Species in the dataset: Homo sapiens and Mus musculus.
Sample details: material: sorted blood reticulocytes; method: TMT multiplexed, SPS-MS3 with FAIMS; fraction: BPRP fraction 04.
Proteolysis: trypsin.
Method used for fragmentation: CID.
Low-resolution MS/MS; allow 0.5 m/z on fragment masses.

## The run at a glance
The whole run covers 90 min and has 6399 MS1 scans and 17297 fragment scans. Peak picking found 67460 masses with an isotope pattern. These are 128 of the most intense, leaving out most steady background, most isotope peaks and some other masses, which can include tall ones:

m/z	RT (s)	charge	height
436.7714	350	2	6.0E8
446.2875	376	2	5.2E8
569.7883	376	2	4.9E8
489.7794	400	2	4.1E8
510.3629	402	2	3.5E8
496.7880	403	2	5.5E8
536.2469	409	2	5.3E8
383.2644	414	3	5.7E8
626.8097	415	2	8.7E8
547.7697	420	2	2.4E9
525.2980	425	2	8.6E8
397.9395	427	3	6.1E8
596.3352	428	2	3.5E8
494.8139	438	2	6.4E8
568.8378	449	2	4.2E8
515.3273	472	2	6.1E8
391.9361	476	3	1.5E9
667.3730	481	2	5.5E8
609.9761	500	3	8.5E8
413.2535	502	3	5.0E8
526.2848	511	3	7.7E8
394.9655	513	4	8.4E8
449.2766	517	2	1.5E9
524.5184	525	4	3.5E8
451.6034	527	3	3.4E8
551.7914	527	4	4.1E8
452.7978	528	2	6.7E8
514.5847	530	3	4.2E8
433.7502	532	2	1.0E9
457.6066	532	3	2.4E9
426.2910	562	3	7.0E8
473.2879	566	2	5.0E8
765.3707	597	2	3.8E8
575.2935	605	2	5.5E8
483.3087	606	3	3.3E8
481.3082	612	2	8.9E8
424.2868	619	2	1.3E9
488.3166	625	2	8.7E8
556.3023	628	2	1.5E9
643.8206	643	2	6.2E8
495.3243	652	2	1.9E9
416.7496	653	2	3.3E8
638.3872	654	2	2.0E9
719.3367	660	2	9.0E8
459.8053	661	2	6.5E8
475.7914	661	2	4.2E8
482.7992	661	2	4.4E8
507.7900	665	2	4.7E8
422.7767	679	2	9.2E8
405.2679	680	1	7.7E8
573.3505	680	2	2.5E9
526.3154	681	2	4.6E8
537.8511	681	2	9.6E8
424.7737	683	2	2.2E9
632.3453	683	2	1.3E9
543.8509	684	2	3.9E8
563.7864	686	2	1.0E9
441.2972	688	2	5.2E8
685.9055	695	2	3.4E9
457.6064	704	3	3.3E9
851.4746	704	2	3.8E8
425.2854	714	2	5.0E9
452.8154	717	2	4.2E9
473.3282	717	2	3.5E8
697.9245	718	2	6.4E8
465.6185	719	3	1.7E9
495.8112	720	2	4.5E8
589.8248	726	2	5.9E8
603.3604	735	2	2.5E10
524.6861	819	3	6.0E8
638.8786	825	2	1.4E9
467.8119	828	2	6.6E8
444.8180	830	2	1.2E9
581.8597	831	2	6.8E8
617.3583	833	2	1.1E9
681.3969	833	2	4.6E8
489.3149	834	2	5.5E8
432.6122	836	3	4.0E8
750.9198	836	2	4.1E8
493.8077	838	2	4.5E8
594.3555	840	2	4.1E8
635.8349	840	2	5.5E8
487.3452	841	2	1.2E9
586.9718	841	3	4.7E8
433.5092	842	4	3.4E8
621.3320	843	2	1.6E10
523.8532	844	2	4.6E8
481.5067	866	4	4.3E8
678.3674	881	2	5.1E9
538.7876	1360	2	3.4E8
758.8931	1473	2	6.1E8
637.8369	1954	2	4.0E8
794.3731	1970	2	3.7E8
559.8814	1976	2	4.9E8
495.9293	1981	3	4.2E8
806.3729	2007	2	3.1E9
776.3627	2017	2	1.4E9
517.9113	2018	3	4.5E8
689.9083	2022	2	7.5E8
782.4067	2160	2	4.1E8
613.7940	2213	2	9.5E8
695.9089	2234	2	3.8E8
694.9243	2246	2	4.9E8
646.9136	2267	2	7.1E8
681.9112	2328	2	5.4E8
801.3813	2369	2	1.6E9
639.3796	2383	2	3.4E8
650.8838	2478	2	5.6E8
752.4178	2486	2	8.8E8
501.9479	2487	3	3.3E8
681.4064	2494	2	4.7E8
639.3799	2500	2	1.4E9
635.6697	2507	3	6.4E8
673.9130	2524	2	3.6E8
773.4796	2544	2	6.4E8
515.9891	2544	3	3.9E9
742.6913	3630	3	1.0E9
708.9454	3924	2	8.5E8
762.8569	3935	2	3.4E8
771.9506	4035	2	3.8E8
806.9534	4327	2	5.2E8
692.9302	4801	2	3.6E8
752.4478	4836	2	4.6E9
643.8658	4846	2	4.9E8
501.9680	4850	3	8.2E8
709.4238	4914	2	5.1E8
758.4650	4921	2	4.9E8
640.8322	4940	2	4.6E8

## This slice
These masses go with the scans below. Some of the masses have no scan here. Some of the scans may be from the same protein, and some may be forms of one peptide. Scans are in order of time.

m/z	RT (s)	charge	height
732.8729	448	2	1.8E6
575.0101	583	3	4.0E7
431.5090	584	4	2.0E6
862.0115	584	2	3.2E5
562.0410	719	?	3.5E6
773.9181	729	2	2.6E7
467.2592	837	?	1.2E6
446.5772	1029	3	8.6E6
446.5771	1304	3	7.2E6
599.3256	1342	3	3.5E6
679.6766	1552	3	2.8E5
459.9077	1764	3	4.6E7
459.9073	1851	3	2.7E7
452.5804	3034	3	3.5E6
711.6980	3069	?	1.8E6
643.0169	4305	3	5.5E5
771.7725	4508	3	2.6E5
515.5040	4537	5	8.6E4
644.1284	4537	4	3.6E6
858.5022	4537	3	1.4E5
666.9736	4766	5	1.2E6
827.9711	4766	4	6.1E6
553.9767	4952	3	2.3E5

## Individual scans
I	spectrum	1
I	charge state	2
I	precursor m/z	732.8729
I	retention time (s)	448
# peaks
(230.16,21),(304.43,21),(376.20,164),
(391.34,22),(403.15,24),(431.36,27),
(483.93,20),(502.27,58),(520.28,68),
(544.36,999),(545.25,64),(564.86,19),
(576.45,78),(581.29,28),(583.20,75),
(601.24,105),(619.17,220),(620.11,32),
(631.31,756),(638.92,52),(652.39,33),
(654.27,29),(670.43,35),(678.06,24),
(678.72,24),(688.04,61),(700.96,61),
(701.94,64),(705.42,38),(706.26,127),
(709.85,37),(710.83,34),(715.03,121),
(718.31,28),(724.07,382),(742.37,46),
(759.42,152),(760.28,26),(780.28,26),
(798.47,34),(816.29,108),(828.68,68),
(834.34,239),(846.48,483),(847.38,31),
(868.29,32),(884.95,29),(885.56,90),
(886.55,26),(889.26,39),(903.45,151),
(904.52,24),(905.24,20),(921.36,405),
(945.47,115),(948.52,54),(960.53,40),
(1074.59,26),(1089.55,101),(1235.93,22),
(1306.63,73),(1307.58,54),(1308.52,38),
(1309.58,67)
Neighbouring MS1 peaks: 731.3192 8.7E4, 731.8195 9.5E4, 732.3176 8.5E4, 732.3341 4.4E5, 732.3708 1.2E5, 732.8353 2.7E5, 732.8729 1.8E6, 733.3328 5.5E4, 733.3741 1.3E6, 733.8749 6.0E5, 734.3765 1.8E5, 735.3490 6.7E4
Proposed sequence: STDSEVSQSPAK(tmt)
P(correct): 99%
Matched peaks:
mz,ion
376.20,y1
544.36,y3
631.31,y4
759.42,y5
846.48,y6
945.47,y7
1074.59,y8
581.29,y9++
638.92,y10++
520.28,b5
619.17,b6
706.26,b7
834.34,b8
921.36,b9
1089.55,b11
742.37,y5-NH3
502.27,b5-H2O
601.24,b6-H2O
816.29,b8-H2O
903.45,b9-H2O
724.07,p-H2O++
545.25,y3 13C
620.11,b6 13C
760.28,y5 13C
847.38,y6 13C
904.52,b9-H2O 13C

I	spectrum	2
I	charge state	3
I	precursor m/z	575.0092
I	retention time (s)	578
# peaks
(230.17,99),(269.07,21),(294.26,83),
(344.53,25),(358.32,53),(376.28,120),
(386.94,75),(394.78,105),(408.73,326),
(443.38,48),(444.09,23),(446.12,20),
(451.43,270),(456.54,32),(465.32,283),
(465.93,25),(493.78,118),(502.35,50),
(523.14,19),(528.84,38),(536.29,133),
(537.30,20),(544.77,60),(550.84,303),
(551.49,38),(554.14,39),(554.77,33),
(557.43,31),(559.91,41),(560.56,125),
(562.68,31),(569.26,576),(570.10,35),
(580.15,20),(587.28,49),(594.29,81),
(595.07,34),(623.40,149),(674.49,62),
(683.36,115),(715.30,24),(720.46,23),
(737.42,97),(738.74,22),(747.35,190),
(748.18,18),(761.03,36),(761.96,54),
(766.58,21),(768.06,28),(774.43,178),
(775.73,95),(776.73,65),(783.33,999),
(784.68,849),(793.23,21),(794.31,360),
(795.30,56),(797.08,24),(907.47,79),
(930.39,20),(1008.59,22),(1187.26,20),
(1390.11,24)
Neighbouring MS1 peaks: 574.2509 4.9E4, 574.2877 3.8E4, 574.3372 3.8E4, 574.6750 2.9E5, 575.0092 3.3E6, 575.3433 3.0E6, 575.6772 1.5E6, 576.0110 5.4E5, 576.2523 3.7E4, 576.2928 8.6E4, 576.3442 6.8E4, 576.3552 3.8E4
Proposed sequence: (tmt)-K(tmt)QTIGNSC(cam)K(tmt)
P(correct): 99%
Matched peaks:
mz,ion
376.28,y1
536.29,y2
623.40,y3
737.42,y4
794.31,y5
907.47,y6
1008.59,y7
587.28,b1
294.26,b1++
408.73,b3++
465.32,b4++
493.78,b5++
550.84,b6++
594.29,b7++
674.49,b8++
559.91,y8-H2O++
537.30,y2 13C
795.30,y5 13C

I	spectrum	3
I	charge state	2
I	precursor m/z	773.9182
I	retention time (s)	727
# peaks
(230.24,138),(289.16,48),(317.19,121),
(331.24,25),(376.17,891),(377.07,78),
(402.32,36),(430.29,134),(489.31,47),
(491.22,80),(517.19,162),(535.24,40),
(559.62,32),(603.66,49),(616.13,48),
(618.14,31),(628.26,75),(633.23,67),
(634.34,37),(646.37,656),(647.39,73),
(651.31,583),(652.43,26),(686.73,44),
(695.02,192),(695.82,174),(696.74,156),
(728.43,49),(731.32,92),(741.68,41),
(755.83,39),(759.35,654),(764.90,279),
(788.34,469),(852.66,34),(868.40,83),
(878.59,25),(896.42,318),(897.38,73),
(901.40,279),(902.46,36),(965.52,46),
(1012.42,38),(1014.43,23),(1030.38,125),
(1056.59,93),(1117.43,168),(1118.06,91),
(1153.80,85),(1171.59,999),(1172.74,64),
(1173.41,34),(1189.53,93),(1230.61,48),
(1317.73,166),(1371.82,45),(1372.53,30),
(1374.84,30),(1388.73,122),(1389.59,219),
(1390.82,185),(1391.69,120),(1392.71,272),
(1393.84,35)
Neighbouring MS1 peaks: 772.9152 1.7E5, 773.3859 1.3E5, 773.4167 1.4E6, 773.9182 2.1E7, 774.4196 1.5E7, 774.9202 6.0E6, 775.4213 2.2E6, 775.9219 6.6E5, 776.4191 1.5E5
Proposed sequence: (tmt)-SLSELHC(cam)DK(tmt)
P(correct): 99%
Matched peaks:
mz,ion
376.17,y1
491.22,y2
651.31,y3
788.34,y4
901.40,y5
1030.38,y6
1117.43,y7
1230.61,y8
317.19,b1
430.29,b2
517.19,b3
646.37,b4
759.35,b5
896.42,b6
1056.59,b7
1171.59,b8
633.23,y3-H2O
1012.42,y6-H2O
628.26,b4-H2O
878.59,b6-H2O
289.16,a1
402.32,a2
489.31,a3
731.32,a5
868.40,a6
764.90,p-H2O++
377.07,y1 13C
647.39,b4 13C
652.43,y3 13C
897.38,b6 13C
902.46,y5 13C
1172.74,b8 13C

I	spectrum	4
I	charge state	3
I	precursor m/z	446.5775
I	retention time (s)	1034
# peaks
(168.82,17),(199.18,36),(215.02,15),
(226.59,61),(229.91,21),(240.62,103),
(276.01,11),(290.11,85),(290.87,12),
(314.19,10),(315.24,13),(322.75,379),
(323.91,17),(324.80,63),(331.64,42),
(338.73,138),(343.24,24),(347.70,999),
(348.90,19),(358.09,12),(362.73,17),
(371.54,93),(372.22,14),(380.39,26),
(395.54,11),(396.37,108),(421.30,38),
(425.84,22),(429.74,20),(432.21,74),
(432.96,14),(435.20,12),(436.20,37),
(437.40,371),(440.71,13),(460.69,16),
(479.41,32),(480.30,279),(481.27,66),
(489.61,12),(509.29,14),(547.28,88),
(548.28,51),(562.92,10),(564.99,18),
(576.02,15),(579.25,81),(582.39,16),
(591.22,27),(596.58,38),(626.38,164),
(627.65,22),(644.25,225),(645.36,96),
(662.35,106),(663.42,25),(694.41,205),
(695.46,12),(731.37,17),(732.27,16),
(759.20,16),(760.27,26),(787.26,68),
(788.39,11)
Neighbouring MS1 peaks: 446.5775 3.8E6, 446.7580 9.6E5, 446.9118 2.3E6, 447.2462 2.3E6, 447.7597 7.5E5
Proposed sequence: (tmt)-LHVDPE(-h2o)NFR
P(correct): 85%
Could also be: anything else (15%)
Matched peaks:
mz,ion
436.20,y3
547.28,y4
644.25,y5
322.75,y5++
380.39,y6++
429.74,y7++
343.24,b1
480.30,b2
240.62,b2++
579.25,b3
290.11,b3++
694.41,b4
347.70,b4++
396.37,b5++
338.73,b4-H2O++
481.27,b2 13C
645.36,y5 13C
695.46,b4 13C

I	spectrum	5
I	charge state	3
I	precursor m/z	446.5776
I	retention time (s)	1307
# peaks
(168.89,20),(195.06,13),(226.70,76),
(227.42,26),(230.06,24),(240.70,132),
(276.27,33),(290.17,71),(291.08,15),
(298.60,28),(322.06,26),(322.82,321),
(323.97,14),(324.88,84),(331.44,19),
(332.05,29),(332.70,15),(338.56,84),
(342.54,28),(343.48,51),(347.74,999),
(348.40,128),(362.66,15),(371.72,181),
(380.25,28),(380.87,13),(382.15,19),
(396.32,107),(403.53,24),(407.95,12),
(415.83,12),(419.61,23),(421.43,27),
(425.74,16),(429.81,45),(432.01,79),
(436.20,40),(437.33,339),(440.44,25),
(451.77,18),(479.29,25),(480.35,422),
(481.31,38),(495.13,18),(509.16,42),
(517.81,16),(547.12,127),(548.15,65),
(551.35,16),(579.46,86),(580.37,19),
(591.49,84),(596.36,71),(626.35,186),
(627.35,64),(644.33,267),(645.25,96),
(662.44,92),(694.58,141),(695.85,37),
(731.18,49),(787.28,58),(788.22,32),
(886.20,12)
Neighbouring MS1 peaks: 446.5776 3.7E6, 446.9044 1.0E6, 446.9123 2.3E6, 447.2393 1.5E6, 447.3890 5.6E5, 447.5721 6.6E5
The same precursor as scan 4, but 5 min later. Shared peaks include that scan's b4, b4++, b5++, y3, y5, y5++, y6++ and y7++.
Proposed sequence: (tmt)-LHVDPE(-h2o)NFR
P(correct): 90%
Matched peaks:
mz,ion
436.20,y3
644.33,y5
322.82,y5++
380.25,y6++
429.81,y7++
480.35,b2
240.70,b2++
579.46,b3
694.58,b4
347.74,b4++
396.32,b5++
626.35,y5-H2O
481.31,b2 13C
580.37,b3 13C
645.25,y5 13C

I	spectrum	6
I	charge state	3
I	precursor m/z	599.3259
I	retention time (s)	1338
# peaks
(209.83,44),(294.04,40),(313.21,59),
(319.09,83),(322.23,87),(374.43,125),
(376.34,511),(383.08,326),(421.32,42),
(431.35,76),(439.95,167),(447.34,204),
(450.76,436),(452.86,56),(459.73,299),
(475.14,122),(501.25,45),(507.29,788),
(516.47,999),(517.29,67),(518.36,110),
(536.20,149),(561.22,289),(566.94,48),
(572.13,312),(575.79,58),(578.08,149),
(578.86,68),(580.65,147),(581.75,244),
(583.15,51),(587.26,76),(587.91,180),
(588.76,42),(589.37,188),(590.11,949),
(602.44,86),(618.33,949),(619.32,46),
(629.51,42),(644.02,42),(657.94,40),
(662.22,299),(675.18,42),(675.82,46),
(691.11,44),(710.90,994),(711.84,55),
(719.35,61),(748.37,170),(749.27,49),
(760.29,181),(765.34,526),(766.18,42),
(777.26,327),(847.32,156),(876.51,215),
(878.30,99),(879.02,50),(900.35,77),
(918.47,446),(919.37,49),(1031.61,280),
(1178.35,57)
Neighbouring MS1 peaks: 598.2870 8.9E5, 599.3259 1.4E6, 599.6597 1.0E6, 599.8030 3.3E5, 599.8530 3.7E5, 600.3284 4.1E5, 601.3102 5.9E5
Proposed sequence: (tmt)-GDLSSASAIM(ox)GNAK(tmt)
P(correct): 99%
Matched peaks:
mz,ion
376.34,y1
447.34,y2
561.22,y3
618.33,y4
765.34,y5
383.08,y5++
878.30,y6
439.95,y6++
475.14,y7++
602.44,b4
760.29,b6
847.32,b7
918.47,b8
459.73,b8++
1031.61,b9
516.47,b9++
1178.35,b10
590.11,b10++
710.90,b13++
748.37,y5-NH3
900.35,b8-H2O
450.76,b8-H2O++
507.29,b9-H2O++
580.65,b10-H2O++
619.32,y4 13C
749.27,y5-NH3 13C
766.18,y5 13C
919.37,b8 13C

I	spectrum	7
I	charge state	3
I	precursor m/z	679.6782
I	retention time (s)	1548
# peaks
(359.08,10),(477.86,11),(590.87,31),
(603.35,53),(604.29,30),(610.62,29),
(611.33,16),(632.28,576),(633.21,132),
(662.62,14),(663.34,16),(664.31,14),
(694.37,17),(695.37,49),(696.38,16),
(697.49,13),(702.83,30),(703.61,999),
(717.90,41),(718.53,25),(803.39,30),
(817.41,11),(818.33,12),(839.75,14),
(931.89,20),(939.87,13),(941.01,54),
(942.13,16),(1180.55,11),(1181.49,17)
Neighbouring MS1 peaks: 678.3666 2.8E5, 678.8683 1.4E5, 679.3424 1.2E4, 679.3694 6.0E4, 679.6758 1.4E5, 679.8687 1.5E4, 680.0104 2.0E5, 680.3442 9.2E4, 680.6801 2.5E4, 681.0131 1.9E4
Proposed sequence: (tmt)-EASDPQPEDVDGGLK(tmt) plus a sodium ion in place of a proton (+21.982 Da), site not determined
P(correct): 90%
Matched peaks:
mz,ion
603.35,y4
718.53,y5
1180.55,y9
590.87,y9++
703.61,y11++
632.28,b4
610.62,b9++
717.90,b11++
633.21,b4 13C

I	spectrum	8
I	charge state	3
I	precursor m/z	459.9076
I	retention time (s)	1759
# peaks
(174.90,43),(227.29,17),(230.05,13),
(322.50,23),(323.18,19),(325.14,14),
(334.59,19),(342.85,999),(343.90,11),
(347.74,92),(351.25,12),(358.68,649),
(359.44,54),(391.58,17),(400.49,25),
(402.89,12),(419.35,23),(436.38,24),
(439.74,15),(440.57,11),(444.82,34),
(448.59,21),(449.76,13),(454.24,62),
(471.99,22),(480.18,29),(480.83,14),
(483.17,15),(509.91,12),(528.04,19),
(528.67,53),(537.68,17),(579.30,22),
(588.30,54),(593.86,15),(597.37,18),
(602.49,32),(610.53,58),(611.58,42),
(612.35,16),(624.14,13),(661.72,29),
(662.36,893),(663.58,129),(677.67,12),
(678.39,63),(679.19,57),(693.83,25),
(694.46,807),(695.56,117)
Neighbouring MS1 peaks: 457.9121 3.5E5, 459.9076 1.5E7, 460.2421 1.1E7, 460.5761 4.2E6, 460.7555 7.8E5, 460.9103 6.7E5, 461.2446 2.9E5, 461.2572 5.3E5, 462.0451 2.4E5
Compared with scan 5, this peptide measures about 39.99 Da heavier. Shared peaks include scan 5's b2, b3, b4, b4++ and y3. Shifted by that mass, divided by the ion's charge: scan 5's y5++ to 342.85.
Proposed sequence: (tmt)-LHVDPENFR with a sodium ion in place of a proton (+21.982 Da); the site is not settled
P(correct): 90%
Matched peaks:
mz,ion
436.38,y3
342.85,y5++
480.18,b2
579.30,b3
694.46,b4
347.74,b4++
471.99,b6++
528.67,b7++
602.49,b8++
695.56,b4 13C

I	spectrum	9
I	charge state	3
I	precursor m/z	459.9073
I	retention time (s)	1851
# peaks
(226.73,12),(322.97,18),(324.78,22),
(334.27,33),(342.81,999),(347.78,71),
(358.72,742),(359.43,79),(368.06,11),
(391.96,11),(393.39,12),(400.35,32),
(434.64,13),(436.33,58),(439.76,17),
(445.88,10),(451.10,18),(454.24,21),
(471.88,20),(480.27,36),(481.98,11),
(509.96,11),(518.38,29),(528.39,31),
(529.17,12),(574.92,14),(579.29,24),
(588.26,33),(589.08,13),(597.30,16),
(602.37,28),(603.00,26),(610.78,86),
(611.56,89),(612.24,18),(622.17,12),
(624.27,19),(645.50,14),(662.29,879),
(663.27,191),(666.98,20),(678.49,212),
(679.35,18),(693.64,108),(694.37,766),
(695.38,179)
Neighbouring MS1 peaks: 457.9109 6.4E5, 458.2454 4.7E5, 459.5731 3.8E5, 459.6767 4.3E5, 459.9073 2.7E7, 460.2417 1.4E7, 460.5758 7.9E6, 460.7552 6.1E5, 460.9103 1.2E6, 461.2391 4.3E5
Same precursor as scan 8, but 2 min later. Shared peaks include scan 8's b2, b3, b4, b4++, b6++, b8++, y3 and y5++.
Proposed sequence: (tmt)-LHVDPENFR with a sodium ion in place of a proton (+21.982 Da); the site is not settled
P(correct): 90%
Matched peaks:
mz,ion
436.33,y3
342.81,y5++
400.35,y6++
518.38,y8++
480.27,b2
579.29,b3
694.37,b4
347.78,b4++
471.88,b6++
602.37,b8++
695.38,b4 13C

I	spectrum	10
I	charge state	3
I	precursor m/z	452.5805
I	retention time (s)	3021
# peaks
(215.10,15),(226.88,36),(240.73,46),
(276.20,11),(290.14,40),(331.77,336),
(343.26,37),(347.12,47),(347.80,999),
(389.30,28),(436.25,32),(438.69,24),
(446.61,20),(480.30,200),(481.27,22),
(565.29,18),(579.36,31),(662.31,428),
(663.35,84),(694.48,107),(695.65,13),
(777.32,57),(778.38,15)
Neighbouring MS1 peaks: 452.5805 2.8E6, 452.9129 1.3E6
Against scan 5, this peptide measures about 18.01 Da heavier. Shared peaks include that scan's b2, b2++, b3, b4, b4++ and y3. Moved by the same mass, divided by the ion's charge: that scan's y5 to 662.31, y5++ to 331.77, y6++ to 389.30, y7++ to 438.69.
Proposed sequence: (tmt)-LHVDPENFR
P(correct): 99%
Matched peaks:
mz,ion
436.25,y3
565.29,y4
662.31,y5
331.77,y5++
777.32,y6
389.30,y6++
438.69,y7++
343.26,b1
480.30,b2
240.73,b2++
579.36,b3
290.14,b3++
694.48,b4
347.80,b4++
446.61,p-H2O+++
481.27,b2 13C
663.35,y5 13C
695.65,b4 13C
778.38,y6 13C

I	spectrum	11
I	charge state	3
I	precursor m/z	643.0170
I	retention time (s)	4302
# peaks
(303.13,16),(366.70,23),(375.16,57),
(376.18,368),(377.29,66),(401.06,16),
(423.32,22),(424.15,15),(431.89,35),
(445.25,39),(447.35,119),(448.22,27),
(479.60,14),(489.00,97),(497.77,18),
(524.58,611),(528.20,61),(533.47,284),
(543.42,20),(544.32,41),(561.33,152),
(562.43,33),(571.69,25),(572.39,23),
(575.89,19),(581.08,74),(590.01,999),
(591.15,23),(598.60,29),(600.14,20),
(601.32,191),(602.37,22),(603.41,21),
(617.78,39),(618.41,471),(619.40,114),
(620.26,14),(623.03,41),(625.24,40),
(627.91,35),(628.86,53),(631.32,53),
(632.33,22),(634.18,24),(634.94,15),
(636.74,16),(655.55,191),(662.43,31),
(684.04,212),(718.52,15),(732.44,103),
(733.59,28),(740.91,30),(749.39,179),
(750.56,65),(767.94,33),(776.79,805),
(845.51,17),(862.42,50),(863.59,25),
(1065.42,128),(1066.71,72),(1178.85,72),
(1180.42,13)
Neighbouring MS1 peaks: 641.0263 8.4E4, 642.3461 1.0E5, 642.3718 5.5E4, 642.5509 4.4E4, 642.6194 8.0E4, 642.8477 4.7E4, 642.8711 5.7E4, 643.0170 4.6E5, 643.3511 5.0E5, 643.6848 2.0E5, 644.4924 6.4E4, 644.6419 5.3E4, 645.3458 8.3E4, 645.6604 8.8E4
Relative to scan 6, this peptide measures about 131.07 Da heavier. The peaks in common include that scan's y1, y2, y3 and y4. Shifted by that mass, divided by the ion's charge: that scan's b10++ to 655.55 (b11++ here), b13++ to 776.79 (b14++ here).
Proposed sequence: (tmt)-FGDLSSASAIMGNAK(tmt)
P(correct): 99%
Matched peaks:
mz,ion
376.18,y1
447.35,y2
561.33,y3
618.41,y4
862.42,y6
431.89,y6++
662.43,b4
1065.42,b9
533.47,b9++
655.55,b11++
684.04,b12++
740.91,b13++
776.79,b14++
544.32,y3-NH3
601.32,y4-NH3
445.25,b7-H2O++
489.00,b8-H2O++
524.58,b9-H2O++
590.01,y10++ or b10++
749.39,y5 or b5
448.22,y2 13C
562.43,y3 13C
602.37,y4-NH3 13C
619.40,y4 13C
863.59,y6 13C

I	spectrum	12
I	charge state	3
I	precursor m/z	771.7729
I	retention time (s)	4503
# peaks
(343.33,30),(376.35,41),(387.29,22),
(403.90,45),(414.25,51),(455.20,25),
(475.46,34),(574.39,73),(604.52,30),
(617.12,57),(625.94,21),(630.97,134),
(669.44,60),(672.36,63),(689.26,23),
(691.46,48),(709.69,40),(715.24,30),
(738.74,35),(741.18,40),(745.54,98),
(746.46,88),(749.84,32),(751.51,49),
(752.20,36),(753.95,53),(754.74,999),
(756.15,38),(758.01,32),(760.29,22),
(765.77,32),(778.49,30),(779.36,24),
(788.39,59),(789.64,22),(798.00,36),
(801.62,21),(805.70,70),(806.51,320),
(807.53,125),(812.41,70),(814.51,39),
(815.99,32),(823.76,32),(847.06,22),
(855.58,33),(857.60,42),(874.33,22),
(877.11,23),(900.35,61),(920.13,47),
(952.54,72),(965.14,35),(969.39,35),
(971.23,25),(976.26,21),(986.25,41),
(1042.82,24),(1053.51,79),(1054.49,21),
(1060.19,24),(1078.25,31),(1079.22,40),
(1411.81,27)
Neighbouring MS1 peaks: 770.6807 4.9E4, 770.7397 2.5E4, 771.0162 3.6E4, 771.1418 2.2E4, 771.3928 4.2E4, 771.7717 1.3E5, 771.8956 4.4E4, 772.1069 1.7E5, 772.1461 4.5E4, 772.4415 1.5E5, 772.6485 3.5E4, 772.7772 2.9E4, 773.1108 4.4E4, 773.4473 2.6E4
Proposed sequence: (tmt)-LAPGTHPPFITFNSEVK(tmt)
P(correct): 99%
Matched peaks:
mz,ion
376.35,y1
475.46,y2
604.52,y3
691.46,y4
952.54,y6
1053.51,y7
754.74,y11++
986.25,y16++
343.33,b1
414.25,b2
669.44,b5
806.51,b6
574.39,b9++
630.97,b10++
855.58,b14++
920.13,b15++
745.54,y11-H2O++
807.53,b6 13C
1054.49,y7 13C

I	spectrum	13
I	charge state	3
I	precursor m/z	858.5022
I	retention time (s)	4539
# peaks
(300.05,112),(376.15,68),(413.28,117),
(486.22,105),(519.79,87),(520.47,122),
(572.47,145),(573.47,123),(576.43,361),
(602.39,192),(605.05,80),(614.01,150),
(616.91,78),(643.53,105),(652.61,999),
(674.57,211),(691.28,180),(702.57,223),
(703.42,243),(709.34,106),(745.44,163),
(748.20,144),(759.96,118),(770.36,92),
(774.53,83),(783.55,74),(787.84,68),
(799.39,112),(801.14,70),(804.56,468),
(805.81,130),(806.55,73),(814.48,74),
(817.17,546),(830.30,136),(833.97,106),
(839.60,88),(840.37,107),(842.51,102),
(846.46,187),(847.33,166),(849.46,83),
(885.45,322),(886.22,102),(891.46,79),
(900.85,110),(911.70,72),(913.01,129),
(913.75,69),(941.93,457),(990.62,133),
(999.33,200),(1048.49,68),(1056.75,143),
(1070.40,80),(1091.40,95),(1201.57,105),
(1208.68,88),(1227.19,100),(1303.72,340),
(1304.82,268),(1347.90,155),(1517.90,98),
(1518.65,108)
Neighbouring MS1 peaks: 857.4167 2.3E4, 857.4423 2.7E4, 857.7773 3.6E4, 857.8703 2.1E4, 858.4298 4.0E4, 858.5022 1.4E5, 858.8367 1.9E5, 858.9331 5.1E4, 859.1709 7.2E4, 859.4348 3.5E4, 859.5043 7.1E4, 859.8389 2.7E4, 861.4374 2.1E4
Proposed sequence: (tmt)-K(tmt)VITAFNDGLN(deam)HLDSLK(tmt)
P(correct): 95%
Matched peaks:
mz,ion
376.15,y1
576.43,y3
691.28,y4
804.56,y5
1056.75,y7
614.01,y9++
900.85,b4
616.91,b7++
1347.90,b8
674.57,b8++
1517.90,b10
759.96,b10++
817.17,b11++
885.45,b12++
605.05,y9-H2O++
990.62,b14-H2O++
486.22,y11+++ or b5++
941.93,b13++ or y6

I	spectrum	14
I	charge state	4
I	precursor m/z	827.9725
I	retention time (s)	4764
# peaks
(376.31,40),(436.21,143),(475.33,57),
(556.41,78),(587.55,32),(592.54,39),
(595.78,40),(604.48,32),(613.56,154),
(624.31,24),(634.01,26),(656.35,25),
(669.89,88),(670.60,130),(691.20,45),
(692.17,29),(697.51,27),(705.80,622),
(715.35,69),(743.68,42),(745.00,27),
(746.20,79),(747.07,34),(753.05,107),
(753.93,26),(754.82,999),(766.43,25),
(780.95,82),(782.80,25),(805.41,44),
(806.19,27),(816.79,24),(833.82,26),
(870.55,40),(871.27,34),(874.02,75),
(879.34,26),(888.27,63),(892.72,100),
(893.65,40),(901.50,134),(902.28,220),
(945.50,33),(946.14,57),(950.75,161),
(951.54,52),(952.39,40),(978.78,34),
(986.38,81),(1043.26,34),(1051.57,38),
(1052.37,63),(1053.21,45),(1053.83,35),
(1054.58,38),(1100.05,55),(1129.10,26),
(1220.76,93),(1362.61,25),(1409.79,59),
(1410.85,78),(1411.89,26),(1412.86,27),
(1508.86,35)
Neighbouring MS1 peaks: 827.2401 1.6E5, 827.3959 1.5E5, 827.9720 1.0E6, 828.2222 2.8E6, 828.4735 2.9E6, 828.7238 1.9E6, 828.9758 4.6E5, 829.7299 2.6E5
Relative to scan 12, the neutral mass is about 995.56 Da heavier. Shared peaks include scan 12's y1, y2, y3, y11++ and y16++. Shifted by that mass: scan 12's b2 to 1409.79 (b9 here).
Proposed sequence: (tmt)-K(tmt)PADLQNLAPGTHPPFITFNSEVK(tmt)
P(correct): 99%
Matched peaks:
mz,ion
376.31,y1
475.33,y2
604.48,y3
805.41,y5
1410.85,y10
754.82,y11++
950.75,y15++
986.38,y16++
587.55,b1
870.55,b4
436.21,b4++
556.41,b6++
613.56,b7++
669.89,b8++
1409.79,b9
901.50,b13++
753.05,b17+++
892.72,b13-H2O++
705.80,b9++ or y10++
1411.89,y10 13C

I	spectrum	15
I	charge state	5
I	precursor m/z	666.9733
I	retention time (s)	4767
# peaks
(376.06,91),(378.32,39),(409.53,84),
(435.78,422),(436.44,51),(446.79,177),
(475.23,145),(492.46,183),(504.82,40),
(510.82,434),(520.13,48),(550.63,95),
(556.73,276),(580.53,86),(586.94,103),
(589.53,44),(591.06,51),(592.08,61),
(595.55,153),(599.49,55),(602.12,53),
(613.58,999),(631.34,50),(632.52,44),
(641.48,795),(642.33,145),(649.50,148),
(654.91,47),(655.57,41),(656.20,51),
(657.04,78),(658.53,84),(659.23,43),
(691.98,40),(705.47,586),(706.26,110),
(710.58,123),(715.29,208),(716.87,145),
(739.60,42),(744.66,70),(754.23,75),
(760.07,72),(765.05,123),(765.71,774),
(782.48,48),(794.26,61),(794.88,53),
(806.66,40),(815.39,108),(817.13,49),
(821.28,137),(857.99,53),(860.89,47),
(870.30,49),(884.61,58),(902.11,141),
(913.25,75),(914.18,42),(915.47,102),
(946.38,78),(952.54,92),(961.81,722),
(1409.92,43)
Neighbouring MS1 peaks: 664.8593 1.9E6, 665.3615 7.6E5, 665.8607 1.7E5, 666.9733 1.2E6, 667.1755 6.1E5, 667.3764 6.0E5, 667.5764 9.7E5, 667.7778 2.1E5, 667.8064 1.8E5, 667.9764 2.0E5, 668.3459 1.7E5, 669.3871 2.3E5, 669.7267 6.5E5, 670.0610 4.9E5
Relative to scan 14, the neutral mass is about 21.97 Da heavier. Recurring here: that scan's b4++, b7++, b9, y1 and y2. Shifted by that mass, divided by the ion's charge: scan 14's y11++ to 765.71, y15++ to 961.81.
Proposed sequence: (tmt)-K(tmt)PADLQNLAPGTHPPFITFNSEVK(tmt) with a sodium ion in place of a proton (+21.982 Da); the site is not settled
P(correct): 90%
Matched peaks:
mz,ion
376.06,y1
475.23,y2
716.87,y10++
765.71,y11++
884.61,y13++
913.25,y14++
961.81,y15++
641.48,y15+++
821.28,y20+++
915.47,y23+++
378.32,b3++
435.78,b4++
492.46,b5++
613.58,b7++
1409.92,b9
705.47,b9++
782.48,b11++
715.29,b16+++
952.54,y15-H2O++
556.73,b6++ or y12+++

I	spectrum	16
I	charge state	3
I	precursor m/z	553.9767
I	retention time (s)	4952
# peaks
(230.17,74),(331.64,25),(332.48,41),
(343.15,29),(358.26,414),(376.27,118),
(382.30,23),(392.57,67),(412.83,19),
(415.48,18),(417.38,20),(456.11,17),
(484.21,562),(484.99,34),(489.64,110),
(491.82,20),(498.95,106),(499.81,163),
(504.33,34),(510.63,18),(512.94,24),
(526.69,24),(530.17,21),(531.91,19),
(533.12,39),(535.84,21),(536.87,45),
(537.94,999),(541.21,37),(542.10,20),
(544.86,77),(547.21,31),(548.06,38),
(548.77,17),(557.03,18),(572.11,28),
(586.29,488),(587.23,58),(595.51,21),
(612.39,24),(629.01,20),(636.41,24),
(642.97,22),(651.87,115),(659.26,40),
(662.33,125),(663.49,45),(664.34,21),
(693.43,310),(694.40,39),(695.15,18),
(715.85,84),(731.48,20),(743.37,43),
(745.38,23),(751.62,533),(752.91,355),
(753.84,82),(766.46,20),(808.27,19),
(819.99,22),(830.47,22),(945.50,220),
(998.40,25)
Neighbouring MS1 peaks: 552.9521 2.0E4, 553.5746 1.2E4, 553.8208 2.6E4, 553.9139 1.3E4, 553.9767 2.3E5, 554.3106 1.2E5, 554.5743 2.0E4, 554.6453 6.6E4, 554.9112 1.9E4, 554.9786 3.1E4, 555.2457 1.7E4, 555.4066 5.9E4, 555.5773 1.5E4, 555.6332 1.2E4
Proposed sequence: unknown

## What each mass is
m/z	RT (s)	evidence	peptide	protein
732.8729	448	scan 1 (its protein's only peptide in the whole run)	STDSEVSQSPAK(tmt)	Cnot3 (rests on one peptide)
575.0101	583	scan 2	(tmt)-K(tmt)QTIGNSC(cam)K(tmt)	Eif5
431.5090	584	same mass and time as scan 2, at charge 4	(tmt)-K(tmt)QTIGNSC(cam)K(tmt)	Eif5
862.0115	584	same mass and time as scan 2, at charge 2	(tmt)-K(tmt)QTIGNSC(cam)K(tmt)	Eif5
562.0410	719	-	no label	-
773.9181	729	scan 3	(tmt)-SLSELHC(cam)DK(tmt)	Hbb-b1 (or a close relative)
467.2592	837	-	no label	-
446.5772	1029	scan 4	(tmt)-LHVDPE(-h2o)NFR	Hbb-b1 (or a close relative)
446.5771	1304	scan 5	(tmt)-LHVDPE(-h2o)NFR	Hbb-b1 (or a close relative)
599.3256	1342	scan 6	(tmt)-GDLSSASAIM(ox)GNAK(tmt)	Hbb-b1 (or a close relative)
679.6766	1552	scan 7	(tmt)-EASDPQPEDVDGGLK(tmt) + a sodium ion in place of a proton (+21.982 Da) (site open)	Capza1
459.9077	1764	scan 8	(tmt)-LHVDPENFR, carrying a sodium ion in place of a proton (+21.982 Da) at an undetermined site	Hbb-b1 (or a close relative)
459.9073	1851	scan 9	(tmt)-LHVDPENFR plus a sodium ion in place of a proton (+21.982 Da), site not determined	Hbb-b1 (or a close relative)
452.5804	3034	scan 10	(tmt)-LHVDPENFR	Hbb-b1 (or a close relative)
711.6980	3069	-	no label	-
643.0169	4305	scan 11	(tmt)-FGDLSSASAIMGNAK(tmt)	Hbb-b1 (or a close relative)
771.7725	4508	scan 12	(tmt)-LAPGTHPPFITFNSEVK(tmt)	Clic4
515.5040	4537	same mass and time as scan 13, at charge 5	(tmt)-K(tmt)VITAFNDGLN(deam)HLDSLK(tmt)	Hbb-b1 (or a close relative)
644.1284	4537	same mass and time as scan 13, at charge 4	(tmt)-K(tmt)VITAFNDGLN(deam)HLDSLK(tmt)	Hbb-b1 (or a close relative)
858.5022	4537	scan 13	(tmt)-K(tmt)VITAFNDGLN(deam)HLDSLK(tmt)	Hbb-b1 (or a close relative)
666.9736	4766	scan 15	(tmt)-K(tmt)PADLQNLAPGTHPPFITFNSEVK(tmt) with a sodium ion in place of a proton (+21.982 Da) (unlocalised)	Clic4
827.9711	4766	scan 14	(tmt)-K(tmt)PADLQNLAPGTHPPFITFNSEVK(tmt)	Clic4
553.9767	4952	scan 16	no label	-

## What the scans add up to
- Scans 3, 4, 5, 6, 8, 9, 10, 11 and 13: 5 peptides of Hemoglobin subunit beta-1 (Hbb-b1, P02088). These scans cover residues 46-60, 67-83 and 88-105 of its 147 residues. 2 of the peptides could also come from a close relative.
- Scans 12, 14 and 15: 2 peptides of Chloride intracellular channel protein 4 (Clic4, Q9QYB1). These scans cover residues 62-85 of its 253 residues.